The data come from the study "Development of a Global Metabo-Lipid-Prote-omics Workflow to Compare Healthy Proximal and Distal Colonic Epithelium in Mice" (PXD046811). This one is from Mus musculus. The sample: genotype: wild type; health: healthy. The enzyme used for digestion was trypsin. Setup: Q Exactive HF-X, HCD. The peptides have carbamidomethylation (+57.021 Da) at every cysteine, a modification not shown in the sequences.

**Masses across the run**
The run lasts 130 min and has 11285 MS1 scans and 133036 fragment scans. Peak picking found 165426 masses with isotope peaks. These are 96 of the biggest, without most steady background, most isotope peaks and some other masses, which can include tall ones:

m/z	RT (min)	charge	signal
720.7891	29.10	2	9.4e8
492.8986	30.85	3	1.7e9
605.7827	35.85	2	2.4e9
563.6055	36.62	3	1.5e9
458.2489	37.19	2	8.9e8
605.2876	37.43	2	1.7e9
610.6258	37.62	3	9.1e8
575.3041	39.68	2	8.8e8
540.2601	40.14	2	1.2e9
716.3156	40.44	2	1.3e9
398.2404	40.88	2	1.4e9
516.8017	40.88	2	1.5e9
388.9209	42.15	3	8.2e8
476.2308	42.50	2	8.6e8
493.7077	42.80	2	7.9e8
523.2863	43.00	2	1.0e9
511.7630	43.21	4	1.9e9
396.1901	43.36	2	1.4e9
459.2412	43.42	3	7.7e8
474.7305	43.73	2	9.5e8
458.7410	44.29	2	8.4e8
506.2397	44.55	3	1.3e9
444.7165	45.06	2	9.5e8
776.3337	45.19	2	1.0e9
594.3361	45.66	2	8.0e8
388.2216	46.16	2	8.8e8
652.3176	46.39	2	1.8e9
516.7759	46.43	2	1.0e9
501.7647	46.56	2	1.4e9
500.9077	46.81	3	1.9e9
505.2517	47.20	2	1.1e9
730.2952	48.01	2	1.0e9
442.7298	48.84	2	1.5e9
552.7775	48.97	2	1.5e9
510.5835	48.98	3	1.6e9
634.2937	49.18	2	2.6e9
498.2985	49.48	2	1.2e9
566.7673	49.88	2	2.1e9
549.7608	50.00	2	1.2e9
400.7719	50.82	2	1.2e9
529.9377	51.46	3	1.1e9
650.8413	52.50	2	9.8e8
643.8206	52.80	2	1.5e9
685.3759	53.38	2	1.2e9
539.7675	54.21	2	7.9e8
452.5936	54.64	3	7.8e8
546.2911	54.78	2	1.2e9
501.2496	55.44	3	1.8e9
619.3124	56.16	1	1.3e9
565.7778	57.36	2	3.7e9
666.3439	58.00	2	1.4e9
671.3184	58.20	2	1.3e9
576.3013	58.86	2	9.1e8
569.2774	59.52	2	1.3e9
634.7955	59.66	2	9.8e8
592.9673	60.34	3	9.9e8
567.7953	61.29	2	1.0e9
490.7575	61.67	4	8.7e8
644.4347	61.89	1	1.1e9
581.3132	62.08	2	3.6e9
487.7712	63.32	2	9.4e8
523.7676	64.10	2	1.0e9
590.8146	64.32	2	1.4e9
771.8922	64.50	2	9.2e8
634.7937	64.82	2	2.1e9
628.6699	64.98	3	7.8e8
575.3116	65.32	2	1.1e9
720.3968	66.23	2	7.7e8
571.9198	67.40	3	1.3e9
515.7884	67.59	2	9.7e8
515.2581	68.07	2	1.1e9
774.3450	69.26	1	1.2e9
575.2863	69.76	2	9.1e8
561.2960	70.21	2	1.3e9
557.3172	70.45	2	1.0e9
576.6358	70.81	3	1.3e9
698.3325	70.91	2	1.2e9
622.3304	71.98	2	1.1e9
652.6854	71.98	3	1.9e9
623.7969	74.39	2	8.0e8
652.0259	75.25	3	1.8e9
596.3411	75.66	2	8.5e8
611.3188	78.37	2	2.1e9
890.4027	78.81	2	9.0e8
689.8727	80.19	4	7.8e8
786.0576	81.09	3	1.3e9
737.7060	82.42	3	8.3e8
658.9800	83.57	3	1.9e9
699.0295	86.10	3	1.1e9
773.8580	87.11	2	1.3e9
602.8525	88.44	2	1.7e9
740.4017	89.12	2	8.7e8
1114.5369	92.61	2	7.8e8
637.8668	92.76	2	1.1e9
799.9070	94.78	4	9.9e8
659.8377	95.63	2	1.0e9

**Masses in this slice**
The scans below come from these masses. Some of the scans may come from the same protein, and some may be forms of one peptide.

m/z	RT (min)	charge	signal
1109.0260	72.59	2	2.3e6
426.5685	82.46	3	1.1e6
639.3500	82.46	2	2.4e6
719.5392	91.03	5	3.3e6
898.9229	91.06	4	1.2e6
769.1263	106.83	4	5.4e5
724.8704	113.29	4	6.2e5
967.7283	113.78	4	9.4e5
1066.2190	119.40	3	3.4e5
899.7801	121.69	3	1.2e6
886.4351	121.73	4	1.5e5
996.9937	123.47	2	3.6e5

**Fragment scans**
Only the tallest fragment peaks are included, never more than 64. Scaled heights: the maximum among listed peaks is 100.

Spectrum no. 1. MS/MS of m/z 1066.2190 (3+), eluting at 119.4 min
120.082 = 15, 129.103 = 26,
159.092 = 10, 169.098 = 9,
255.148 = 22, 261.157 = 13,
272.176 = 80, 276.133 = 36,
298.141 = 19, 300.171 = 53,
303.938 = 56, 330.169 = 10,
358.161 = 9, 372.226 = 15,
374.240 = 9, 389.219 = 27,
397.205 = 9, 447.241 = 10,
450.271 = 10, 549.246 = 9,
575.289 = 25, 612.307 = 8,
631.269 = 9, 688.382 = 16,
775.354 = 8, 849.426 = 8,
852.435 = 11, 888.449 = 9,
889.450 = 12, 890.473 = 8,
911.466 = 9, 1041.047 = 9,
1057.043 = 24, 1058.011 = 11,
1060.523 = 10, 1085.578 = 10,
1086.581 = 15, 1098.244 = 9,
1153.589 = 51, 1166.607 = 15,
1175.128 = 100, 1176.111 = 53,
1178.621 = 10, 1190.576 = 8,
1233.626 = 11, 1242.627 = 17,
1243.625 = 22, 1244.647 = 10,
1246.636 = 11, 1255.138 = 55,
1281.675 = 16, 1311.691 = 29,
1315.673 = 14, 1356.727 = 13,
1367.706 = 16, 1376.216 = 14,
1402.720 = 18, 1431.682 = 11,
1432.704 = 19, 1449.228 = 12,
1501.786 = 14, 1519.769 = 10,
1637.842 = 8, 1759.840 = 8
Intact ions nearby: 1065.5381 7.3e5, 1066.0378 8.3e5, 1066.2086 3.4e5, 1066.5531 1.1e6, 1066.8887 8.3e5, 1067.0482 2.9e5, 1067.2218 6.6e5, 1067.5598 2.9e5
Hits:
1. WIFQLCPATETIVENLKPNTVYEFGVK: 0.90
Marked peaks:
* 120.082 = imm. F
* 129.103 = y1-H2O
* 159.092 = imm. W
* 169.098 = int PA
* 272.176 = a2
* 276.133 = int FQ
* 300.171 = b2
* 389.219 = int IFQ
* 447.241 = b3
* 450.271 = y4
* 549.246 = int FQLC
* 575.289 = b4
* 688.382 = b5
* 1060.523 = precursor-NH3^3+
* 1153.589 = y10
* 1166.607 = y21-NH3^2+
* 1175.128 = y21^2+
* 1178.621 = b20^2+
* 1246.636 = y22-NH3^2+
* 1255.138 = y22^2+
* 1281.675 = y11
* 1311.691 = y23^2+
* 1449.228 = y25^2+
* 1637.842 = y14

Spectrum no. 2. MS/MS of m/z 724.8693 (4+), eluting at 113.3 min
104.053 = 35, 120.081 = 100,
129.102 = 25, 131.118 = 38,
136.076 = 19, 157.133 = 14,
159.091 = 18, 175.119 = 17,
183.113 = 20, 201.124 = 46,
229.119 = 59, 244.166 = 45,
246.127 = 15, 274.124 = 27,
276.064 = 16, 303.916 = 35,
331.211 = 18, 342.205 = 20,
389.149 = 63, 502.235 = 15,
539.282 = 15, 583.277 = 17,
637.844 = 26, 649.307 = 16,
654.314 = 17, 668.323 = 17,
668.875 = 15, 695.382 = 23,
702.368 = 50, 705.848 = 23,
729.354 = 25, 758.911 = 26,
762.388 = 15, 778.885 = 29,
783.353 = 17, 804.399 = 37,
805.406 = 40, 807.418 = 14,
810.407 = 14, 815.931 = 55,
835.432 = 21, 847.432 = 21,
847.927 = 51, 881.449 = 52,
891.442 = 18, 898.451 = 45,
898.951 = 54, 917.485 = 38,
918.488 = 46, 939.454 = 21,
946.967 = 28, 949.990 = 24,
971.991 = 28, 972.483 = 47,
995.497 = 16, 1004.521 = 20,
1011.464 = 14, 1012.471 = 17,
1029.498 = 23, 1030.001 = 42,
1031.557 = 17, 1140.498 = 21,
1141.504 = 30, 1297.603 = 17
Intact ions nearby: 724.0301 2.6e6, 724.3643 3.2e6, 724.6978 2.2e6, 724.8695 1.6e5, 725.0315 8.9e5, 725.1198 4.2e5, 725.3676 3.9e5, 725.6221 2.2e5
Hits:
1. AKTQLMSMLMMNLESRPVIFEDVGR: 0.90
Marked peaks:
* 104.053 = imm. M
* 120.081 = imm. F
* 175.119 = y1
* 183.113 = b2-NH3
* 331.211 = y3
* 637.844 = y11^2+
* 702.368 = y12^2+
* 758.911 = y13^2+
* 807.418 = y14-NH3^2+
* 815.931 = y14^2+
* 835.432 = y7
* 881.449 = y15^2+
* 891.442 = b8
* 917.485 = y8-NH3
* 946.967 = y16^2+
* 1004.521 = b9
* 1031.557 = y9
Further peaks fit a co-eluting peptide: RLDFTGNLIEDIEDGTFSK, charge 3, m/z 724.03; its peaks: y5 539.282, y6 654.314, y7 783.353, b7 804.399, y9 1011.464

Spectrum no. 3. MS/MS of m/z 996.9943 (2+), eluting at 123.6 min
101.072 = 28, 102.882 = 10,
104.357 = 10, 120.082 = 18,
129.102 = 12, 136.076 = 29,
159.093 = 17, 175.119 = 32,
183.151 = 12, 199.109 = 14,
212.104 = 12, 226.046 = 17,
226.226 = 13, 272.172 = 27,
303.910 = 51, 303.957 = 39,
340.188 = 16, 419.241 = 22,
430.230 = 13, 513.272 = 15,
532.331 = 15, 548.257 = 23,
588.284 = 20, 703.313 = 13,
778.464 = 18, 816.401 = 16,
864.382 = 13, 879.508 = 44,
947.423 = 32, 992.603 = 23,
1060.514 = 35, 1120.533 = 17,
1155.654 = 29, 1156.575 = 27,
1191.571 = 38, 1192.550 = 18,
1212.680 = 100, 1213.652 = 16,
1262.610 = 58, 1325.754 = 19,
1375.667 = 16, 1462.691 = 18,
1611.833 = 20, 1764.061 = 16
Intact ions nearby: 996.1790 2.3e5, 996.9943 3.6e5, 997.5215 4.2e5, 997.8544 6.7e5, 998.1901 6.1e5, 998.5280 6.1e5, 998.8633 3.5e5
Hits:
1. TSQLTSLAMLMLDSYYR: 0.99
Marked peaks:
* 101.072 = imm. Q
* 136.076 = imm. Y
* 175.119 = y1
* 430.230 = b4
* 513.272 = b5-H2O
* 588.284 = y4
* 703.313 = y5
* 816.401 = y6
* 947.423 = y7
* 1060.514 = y8
* 1191.571 = y9
* 1262.610 = y10
* 1375.667 = y11
* 1462.691 = y12
Further peaks fit a co-eluting peptide: EPPLELKDTDAAVGDNIGYITFVLFPR, charge 3, m/z 997.52; its peaks: y2 272.172, y3 419.241, y6 778.464, y7 879.508, y9 1155.654, y10 1212.680

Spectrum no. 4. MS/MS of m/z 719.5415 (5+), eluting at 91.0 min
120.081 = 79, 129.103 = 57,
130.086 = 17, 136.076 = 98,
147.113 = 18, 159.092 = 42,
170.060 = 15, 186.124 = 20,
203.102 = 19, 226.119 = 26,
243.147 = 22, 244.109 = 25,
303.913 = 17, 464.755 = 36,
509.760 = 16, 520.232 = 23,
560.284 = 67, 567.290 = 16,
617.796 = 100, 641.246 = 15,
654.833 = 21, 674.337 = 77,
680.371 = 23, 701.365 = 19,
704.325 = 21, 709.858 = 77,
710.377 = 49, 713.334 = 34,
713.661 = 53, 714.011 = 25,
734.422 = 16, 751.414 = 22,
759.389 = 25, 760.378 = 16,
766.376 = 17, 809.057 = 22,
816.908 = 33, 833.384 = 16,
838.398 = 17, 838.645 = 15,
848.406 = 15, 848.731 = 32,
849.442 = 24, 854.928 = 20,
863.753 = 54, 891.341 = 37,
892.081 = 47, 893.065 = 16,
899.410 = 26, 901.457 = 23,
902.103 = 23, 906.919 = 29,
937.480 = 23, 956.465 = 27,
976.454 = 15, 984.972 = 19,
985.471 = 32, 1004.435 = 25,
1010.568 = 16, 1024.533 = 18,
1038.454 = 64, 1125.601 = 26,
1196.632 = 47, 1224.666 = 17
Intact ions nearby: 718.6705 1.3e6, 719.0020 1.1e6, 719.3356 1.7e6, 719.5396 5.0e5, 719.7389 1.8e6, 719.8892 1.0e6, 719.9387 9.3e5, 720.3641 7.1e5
Hits:
1. CHGSQASYLFQQDKFYDVALDTGDKVVQCGR with an M+1 precursor: 0.90
Marked peaks:
* 120.081 = imm. F
* 136.076 = imm. Y
* 509.760 = y9^2+
* 520.232 = y4
* 560.284 = y10^2+
* 617.796 = y11^2+
* 641.246 = b6
* 674.337 = y12^2+
* 709.858 = y13^2+
* 759.389 = y14^2+
* 816.908 = y15^2+
* 863.753 = y22^3+
* 891.341 = b8
* 899.410 = b15^2+
* 901.457 = y23^3+
* 1004.435 = b9
* 1038.454 = b17^2+

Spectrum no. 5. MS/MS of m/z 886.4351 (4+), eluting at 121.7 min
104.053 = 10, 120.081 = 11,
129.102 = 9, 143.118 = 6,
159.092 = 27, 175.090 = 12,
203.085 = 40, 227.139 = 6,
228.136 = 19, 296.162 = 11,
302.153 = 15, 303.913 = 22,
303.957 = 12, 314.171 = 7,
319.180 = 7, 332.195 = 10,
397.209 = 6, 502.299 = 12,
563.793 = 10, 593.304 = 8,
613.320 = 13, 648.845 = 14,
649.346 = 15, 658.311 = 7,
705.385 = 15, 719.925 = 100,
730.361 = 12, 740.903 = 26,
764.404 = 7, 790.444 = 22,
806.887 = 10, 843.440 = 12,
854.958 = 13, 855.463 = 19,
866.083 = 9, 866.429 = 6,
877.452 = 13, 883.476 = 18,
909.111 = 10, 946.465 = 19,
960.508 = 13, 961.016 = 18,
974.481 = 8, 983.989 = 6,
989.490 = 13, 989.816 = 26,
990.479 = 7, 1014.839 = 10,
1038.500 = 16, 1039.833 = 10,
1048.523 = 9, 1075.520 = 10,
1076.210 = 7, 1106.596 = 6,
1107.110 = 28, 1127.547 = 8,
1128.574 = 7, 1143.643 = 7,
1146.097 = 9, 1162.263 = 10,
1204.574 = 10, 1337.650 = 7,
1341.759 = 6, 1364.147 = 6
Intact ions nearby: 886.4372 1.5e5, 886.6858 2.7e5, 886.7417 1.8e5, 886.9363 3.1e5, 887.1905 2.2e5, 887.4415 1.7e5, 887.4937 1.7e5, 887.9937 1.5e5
Hits:
1. MAVQFELEDLNMRPDPEPLLTEMIHEAAFR: 0.90
Marked peaks:
* 104.053 = imm. M
* 120.081 = imm. F
* 175.090 = a2
* 203.085 = b2
* 302.153 = b3
* 593.304 = y5
* 730.361 = y6
* 764.404 = y13^2+
* 843.440 = y7
* 877.452 = y15^2+
* 946.465 = y24^3+
* 974.481 = y8
* 989.490 = y25^3+
* 989.816 = y25^3+ iso1
* 1038.500 = y26^3+
* 1204.574 = y10

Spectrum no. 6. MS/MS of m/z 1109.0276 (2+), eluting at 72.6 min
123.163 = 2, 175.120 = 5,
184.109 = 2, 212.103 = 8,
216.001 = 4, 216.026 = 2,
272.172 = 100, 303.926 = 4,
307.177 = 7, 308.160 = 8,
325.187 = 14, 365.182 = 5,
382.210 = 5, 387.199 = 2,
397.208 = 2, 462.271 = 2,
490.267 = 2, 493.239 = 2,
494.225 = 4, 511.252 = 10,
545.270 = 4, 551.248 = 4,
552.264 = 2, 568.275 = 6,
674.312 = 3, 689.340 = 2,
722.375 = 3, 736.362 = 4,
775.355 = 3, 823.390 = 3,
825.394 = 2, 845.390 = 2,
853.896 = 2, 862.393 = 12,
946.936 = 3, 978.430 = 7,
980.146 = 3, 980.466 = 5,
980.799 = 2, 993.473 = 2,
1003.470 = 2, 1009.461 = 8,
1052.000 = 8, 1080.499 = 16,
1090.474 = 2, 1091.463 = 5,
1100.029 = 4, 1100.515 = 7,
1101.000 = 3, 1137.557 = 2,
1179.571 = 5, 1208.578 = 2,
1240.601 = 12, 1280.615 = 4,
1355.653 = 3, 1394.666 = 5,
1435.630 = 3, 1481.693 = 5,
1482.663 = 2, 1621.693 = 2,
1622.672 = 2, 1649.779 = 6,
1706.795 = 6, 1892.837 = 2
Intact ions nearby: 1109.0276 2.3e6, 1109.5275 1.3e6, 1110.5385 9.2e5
Hits:
1. NPLGEGPASNTVAFSTESADPR: 0.99
Marked peaks:
* 175.120 = y1
* 184.109 = a2
* 212.103 = b2
* 272.172 = y2
* 307.177 = b3-H2O
* 308.160 = b3-NH3
* 325.187 = b3
* 365.182 = b4-NH3
* 382.210 = b4
* 387.199 = y3
* 397.208 = int PLGE
* 493.239 = b5-H2O
* 494.225 = b5-NH3
* 511.252 = b5
* 545.270 = y5
* 551.248 = b6-NH3
* 568.275 = b6
* 674.312 = y6
* 736.362 = b8
* 775.355 = y7
* 823.390 = b9
* 825.394 = y16^2+
* 845.390 = y17-NH3^2+
* 853.896 = y17^2+
* 862.393 = y8
* 946.936 = y19^2+
* 1003.470 = y20^2+
* 1009.461 = y9
* 1052.000 = y21^2+
* 1080.499 = y10
* 1100.029 = precursor-H2O^2+
* 1100.515 = precursor-NH3^2+
* 1137.557 = b12
* 1179.571 = y11
* 1208.578 = b13
* 1280.615 = y12
* 1355.653 = b14
* 1394.666 = y13
* 1481.693 = y14
* 1649.779 = y16
* 1706.795 = y17

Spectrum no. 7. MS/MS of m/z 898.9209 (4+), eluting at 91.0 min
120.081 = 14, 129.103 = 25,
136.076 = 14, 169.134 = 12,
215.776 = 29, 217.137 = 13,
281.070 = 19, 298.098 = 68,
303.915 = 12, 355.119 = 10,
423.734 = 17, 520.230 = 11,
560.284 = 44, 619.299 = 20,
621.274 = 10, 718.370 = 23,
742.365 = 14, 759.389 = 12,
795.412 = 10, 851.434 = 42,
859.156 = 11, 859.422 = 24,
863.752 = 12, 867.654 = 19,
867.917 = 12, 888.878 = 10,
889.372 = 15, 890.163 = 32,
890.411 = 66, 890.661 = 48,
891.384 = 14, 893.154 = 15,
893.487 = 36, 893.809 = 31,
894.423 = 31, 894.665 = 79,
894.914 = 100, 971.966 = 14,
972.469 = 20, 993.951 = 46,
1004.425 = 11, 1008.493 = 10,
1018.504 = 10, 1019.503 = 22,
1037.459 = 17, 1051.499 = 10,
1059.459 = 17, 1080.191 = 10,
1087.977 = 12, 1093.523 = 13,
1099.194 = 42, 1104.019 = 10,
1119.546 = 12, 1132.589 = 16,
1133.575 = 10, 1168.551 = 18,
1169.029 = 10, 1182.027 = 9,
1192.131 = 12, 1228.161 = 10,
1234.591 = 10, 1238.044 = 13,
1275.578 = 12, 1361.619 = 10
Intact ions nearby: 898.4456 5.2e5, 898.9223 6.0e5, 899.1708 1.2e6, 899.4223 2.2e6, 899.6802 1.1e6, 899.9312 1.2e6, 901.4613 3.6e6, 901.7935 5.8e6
Hits:
1. CHGSQASYLFQQDKFYDVALDTGDKVVQCGR: 0.99
Marked peaks:
* 120.081 = imm. F
* 136.076 = imm. Y
* 298.098 = b2
* 355.119 = b3
* 423.734 = y7^2+
* 520.230 = y4
* 560.284 = y10^2+
* 619.299 = y5
* 718.370 = y6
* 759.389 = y14^2+
* 863.752 = y22^3+
* 894.423 = precursor-H2O^4+
* 894.665 = precursor-NH3^4+
* 894.914 = precursor-NH3^4+ iso1
* 971.966 = y17^2+
* 972.469 = y17^2+ iso1
* 1004.425 = b9
* 1008.493 = y26^3+
* 1018.504 = y9
* 1080.191 = y28^3+
* 1087.977 = b18^2+
* 1093.523 = y19^2+
* 1099.194 = y29^3+
* 1119.546 = y10
* 1234.591 = y11

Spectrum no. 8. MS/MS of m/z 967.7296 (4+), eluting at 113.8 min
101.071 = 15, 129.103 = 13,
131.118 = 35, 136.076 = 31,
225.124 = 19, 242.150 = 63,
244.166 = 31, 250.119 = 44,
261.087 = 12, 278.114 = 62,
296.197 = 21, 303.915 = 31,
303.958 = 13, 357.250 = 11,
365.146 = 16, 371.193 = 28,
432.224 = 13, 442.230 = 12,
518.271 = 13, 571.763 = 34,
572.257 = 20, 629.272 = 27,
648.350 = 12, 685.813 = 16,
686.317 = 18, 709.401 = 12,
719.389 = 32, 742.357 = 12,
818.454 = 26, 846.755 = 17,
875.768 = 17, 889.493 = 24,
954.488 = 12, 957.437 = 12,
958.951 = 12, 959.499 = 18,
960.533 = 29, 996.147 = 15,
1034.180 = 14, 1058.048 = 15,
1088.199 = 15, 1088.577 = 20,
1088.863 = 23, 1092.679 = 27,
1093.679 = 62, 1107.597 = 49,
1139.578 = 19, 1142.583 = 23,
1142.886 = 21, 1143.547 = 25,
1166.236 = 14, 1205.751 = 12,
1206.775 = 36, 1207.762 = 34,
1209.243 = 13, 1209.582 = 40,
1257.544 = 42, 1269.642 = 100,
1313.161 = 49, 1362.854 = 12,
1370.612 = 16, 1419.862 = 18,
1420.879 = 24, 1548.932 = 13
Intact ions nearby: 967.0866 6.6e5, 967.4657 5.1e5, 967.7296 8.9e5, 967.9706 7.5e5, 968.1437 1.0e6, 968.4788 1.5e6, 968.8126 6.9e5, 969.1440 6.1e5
Hits:
1. LQEAYYIFQELADKCSPTLLLLN[Deamidated]GQAACHSAQGR with an M+1 precursor: 0.85
Marked peaks:
* 101.071 = imm. Q
* 136.076 = imm. Y
* 225.124 = b2-NH3
* 242.150 = b2
* 371.193 = b3
* 442.230 = b4
* 518.271 = y5
* 571.763 = y11^2+
* 629.272 = y12^2+
* 685.813 = y13^2+
* 686.317 = y13^2+ iso1
* 742.357 = y14^2+
* 954.488 = y18^2+
* 957.437 = y9
* 996.147 = y27^3+
* 1088.199 = y29^3+
* 1166.236 = y31^3+
* 1209.243 = y32^3+
* 1209.582 = y32^3+ iso1
* 1257.544 = y12
* 1370.612 = y13

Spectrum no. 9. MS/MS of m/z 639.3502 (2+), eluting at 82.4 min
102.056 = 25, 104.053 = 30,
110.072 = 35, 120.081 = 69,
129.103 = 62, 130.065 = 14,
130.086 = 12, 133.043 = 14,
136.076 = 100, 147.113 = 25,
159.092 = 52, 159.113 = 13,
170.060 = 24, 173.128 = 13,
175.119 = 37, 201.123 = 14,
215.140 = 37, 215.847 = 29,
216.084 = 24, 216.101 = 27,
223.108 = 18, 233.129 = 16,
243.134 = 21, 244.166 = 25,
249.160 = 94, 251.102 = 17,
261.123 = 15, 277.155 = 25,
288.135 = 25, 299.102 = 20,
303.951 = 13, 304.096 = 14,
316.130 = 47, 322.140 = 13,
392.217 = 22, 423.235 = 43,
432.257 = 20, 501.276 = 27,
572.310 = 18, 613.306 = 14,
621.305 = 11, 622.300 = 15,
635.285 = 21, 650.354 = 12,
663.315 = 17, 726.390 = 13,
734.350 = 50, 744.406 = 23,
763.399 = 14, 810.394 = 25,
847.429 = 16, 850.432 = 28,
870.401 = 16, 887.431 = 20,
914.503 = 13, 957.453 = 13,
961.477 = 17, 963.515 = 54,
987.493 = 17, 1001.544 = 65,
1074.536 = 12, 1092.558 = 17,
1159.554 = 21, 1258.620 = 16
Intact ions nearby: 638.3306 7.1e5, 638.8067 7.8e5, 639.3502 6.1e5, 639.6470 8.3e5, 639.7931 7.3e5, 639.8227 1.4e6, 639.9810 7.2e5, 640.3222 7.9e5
Hits:
1. YLSGIAHFLEK: 0.90
Marked peaks:
* 102.056 = imm. E
* 110.072 = imm. H
* 120.081 = imm. F
* 129.103 = y1-H2O
* 130.086 = y1-NH3
* 136.076 = imm. Y
* 147.113 = y1
* 249.160 = a2
* 277.155 = b2
* 501.276 = y9^2+
* 726.390 = y6-H2O
* 744.406 = y6
* 1001.544 = y9

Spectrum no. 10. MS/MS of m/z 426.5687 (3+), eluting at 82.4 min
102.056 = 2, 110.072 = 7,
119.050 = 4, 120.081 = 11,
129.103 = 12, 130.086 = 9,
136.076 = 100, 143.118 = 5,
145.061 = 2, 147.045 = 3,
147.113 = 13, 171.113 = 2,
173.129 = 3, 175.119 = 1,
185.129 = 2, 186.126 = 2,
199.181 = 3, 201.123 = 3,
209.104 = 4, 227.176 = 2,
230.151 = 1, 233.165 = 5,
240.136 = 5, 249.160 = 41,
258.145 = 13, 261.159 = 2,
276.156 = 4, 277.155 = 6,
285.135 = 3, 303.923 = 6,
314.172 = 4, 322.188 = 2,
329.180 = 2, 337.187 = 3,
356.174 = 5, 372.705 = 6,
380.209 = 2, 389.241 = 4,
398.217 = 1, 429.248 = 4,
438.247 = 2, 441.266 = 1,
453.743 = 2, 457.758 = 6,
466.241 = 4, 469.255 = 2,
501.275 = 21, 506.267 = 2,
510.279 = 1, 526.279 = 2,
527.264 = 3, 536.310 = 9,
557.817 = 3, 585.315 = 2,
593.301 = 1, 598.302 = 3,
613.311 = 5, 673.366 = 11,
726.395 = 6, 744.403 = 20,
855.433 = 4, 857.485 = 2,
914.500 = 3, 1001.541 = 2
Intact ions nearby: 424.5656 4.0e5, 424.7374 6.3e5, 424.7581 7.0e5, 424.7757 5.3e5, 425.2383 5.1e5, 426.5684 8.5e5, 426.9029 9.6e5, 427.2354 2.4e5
The same neutral mass as scan 9, at another charge and at about the same time. Recurring here: scan 9's b2, y1, y6, y9 and y9^2+.
Hits:
1. YLSGIAHFLEK: 0.99
Marked peaks:
* 102.056 = imm. E
* 110.072 = imm. H
* 120.081 = imm. F
* 129.103 = y1-H2O
* 130.086 = y1-NH3
* 136.076 = imm. Y
* 143.118 = int GI-CO
* 145.061 = int SG
* 147.113 = y1
* 171.113 = int GI
* 173.129 = int LS-CO
* 185.129 = int IA
* 201.123 = int LS
* 209.104 = int AH
* 233.165 = int FL-CO
* 249.160 = a2
* 258.145 = y2-H2O
* 261.159 = int FL
* 276.156 = y2
* 277.155 = b2
* 285.135 = int HF
* 322.188 = int IAH
* 329.180 = int SGIA
* 337.187 = y5^2+
* 356.174 = int AHF
* 372.705 = y6^2+
* 389.241 = y3
* 398.217 = int HFL
* 429.248 = y7^2+
* 457.758 = y8^2+
* 469.255 = int IAHF
* 501.275 = y9^2+
* 527.264 = int HFLE
* 536.310 = y4
* 557.817 = y10^2+
* 673.366 = y5
* 726.395 = y6-H2O
* 744.403 = y6
* 857.485 = y7
* 1001.541 = y9

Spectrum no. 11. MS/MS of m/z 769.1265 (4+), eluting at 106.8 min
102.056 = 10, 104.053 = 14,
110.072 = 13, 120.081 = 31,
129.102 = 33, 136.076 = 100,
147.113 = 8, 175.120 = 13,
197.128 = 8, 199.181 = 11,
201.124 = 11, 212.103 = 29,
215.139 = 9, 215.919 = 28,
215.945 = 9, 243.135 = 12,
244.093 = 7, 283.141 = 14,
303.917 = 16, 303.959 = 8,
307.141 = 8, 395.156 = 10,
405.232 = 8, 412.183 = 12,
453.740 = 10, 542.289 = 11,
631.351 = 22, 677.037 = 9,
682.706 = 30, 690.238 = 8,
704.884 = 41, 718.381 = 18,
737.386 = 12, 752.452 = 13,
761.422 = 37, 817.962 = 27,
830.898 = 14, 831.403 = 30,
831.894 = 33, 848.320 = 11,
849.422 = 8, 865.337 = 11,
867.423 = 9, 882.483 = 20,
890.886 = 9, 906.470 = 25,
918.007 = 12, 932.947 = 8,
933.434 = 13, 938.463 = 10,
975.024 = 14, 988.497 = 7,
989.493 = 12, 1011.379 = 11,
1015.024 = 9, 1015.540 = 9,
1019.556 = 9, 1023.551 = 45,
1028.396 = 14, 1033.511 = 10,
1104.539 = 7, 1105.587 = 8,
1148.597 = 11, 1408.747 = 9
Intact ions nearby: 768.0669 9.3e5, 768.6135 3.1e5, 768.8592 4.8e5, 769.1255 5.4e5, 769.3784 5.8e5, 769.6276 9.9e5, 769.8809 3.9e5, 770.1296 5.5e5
Hits:
1. GGGYENESAYPNAELIFLEIHNIHVMR: 0.99
Marked peaks:
* 102.056 = imm. E
* 104.053 = imm. M
* 110.072 = imm. H
* 120.081 = imm. F
* 136.076 = imm. Y
* 175.120 = y1
* 212.103 = int PN
* 215.139 = int EL-CO
* 243.135 = int EL
* 244.093 = int EN
* 283.141 = int PNA
* 405.232 = y3
* 412.183 = int PNAE
* 453.740 = y7^2+
* 542.289 = y4
* 631.351 = y10^2+
* 682.706 = y17^3+
* 690.238 = b7-NH3
* 704.884 = y11^2+
* 761.422 = y12^2+
* 817.962 = y13^2+
* 848.320 = b9-NH3
* 865.337 = b9
* 882.483 = y14^2+
* 906.470 = y7
* 918.007 = y15^2+
* 975.024 = y16^2+
* 1011.379 = b10-NH3
* 1015.024 = y17-NH3^2+
* 1019.556 = y8
* 1023.551 = y17^2+
* 1028.396 = b10
* 1148.597 = y9
* 1408.747 = y11

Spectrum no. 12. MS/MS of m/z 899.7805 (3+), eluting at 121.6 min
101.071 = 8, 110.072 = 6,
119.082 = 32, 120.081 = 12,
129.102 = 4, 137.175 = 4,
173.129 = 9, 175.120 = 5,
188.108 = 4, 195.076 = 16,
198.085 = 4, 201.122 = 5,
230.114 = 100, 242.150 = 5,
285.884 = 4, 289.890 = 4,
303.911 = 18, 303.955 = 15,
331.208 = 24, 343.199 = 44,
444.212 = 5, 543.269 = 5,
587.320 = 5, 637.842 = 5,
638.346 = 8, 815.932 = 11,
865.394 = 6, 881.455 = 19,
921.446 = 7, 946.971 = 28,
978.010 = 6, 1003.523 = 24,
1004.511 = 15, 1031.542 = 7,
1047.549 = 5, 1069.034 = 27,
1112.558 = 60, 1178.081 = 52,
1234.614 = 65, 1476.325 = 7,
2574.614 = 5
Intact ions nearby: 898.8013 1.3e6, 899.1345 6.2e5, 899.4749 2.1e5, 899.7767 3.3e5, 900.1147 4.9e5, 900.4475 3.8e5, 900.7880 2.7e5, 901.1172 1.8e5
Relative to scan 2, this peptide measures about 199.13 Da lighter. Shared peaks include that scan's y1, y3, y9, y11^2+, y14^2+, y15^2+ and y16^2+.
Hits:
1. TQLMSMLMMNLESRPVIFEDVGR: 0.99
Marked peaks:
* 101.071 = imm. Q
* 120.081 = imm. F
* 175.120 = y1
* 230.114 = b2
* 242.150 = int QL
* 331.208 = y3
* 343.199 = b3
* 444.212 = int NLES
* 543.269 = b5-H2O
* 637.842 = y11^2+
* 638.346 = y11^2+ iso1
* 815.932 = y14^2+
* 881.455 = y15^2+
* 946.971 = y16^2+
* 1003.523 = y17^2+
* 1031.542 = y9
* 1069.034 = y18^2+
* 1112.558 = y19^2+
* 1178.081 = y20^2+
* 1234.614 = y21^2+

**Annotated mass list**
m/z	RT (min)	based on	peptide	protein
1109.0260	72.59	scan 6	NPLGEGPASNTVAFSTESADPR	Abi3bp
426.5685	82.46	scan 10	YLSGIAHFLEK	Pmpca
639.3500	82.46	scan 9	YLSGIAHFLEK	Pmpca
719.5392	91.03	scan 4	CHGSQASYLFQQDKFYDVALDTGDKVVQCGR with an M+1 precursor	Csad
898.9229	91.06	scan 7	CHGSQASYLFQQDKFYDVALDTGDKVVQCGR	Csad
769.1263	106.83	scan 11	GGGYENESAYPNAELIFLEIHNIHVMR	Mtmr1
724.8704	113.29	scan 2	AKTQLMSMLMMNLESRPVIFEDVGR	Pmpca
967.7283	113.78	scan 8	LQEAYYIFQELADKCSPTLLLLN[Deamidated]GQAACHSAQGR with an M+1 precursor	Cope
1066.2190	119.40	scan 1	WIFQLCPATETIVENLKPNTVYEFGVK	Abi3bp
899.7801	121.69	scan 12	TQLMSMLMMNLESRPVIFEDVGR	Pmpca
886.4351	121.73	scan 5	MAVQFELEDLNMRPDPEPLLTEMIHEAAFR	Pmpca
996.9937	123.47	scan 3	TSQLTSLAMLMLDSYYR	Mtmr1

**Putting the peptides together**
- Scans 1 and 6: 2 peptides of ABI family member 3 binding protein (Abi3bp, A0A338P6S8). These scans cover residues 169-195 and 1477-1498 of its 1637 residues.
- Scans 2, 5, 9, 10 and 12: 4 peptides of Mitochondrial-processing peptidase subunit alpha (Pmpca, Q9DC61). These scans cover residues 103-113, 185-214 and 426-450 of its 524 residues.
- Scans 3 and 11: 2 peptides of Phosphatidylinositol-3-phosphate phosphatase MTMR1 (Mtmr1, Q9Z2C4). These scans cover residues 359-385 and 449-465 of its 669 residues.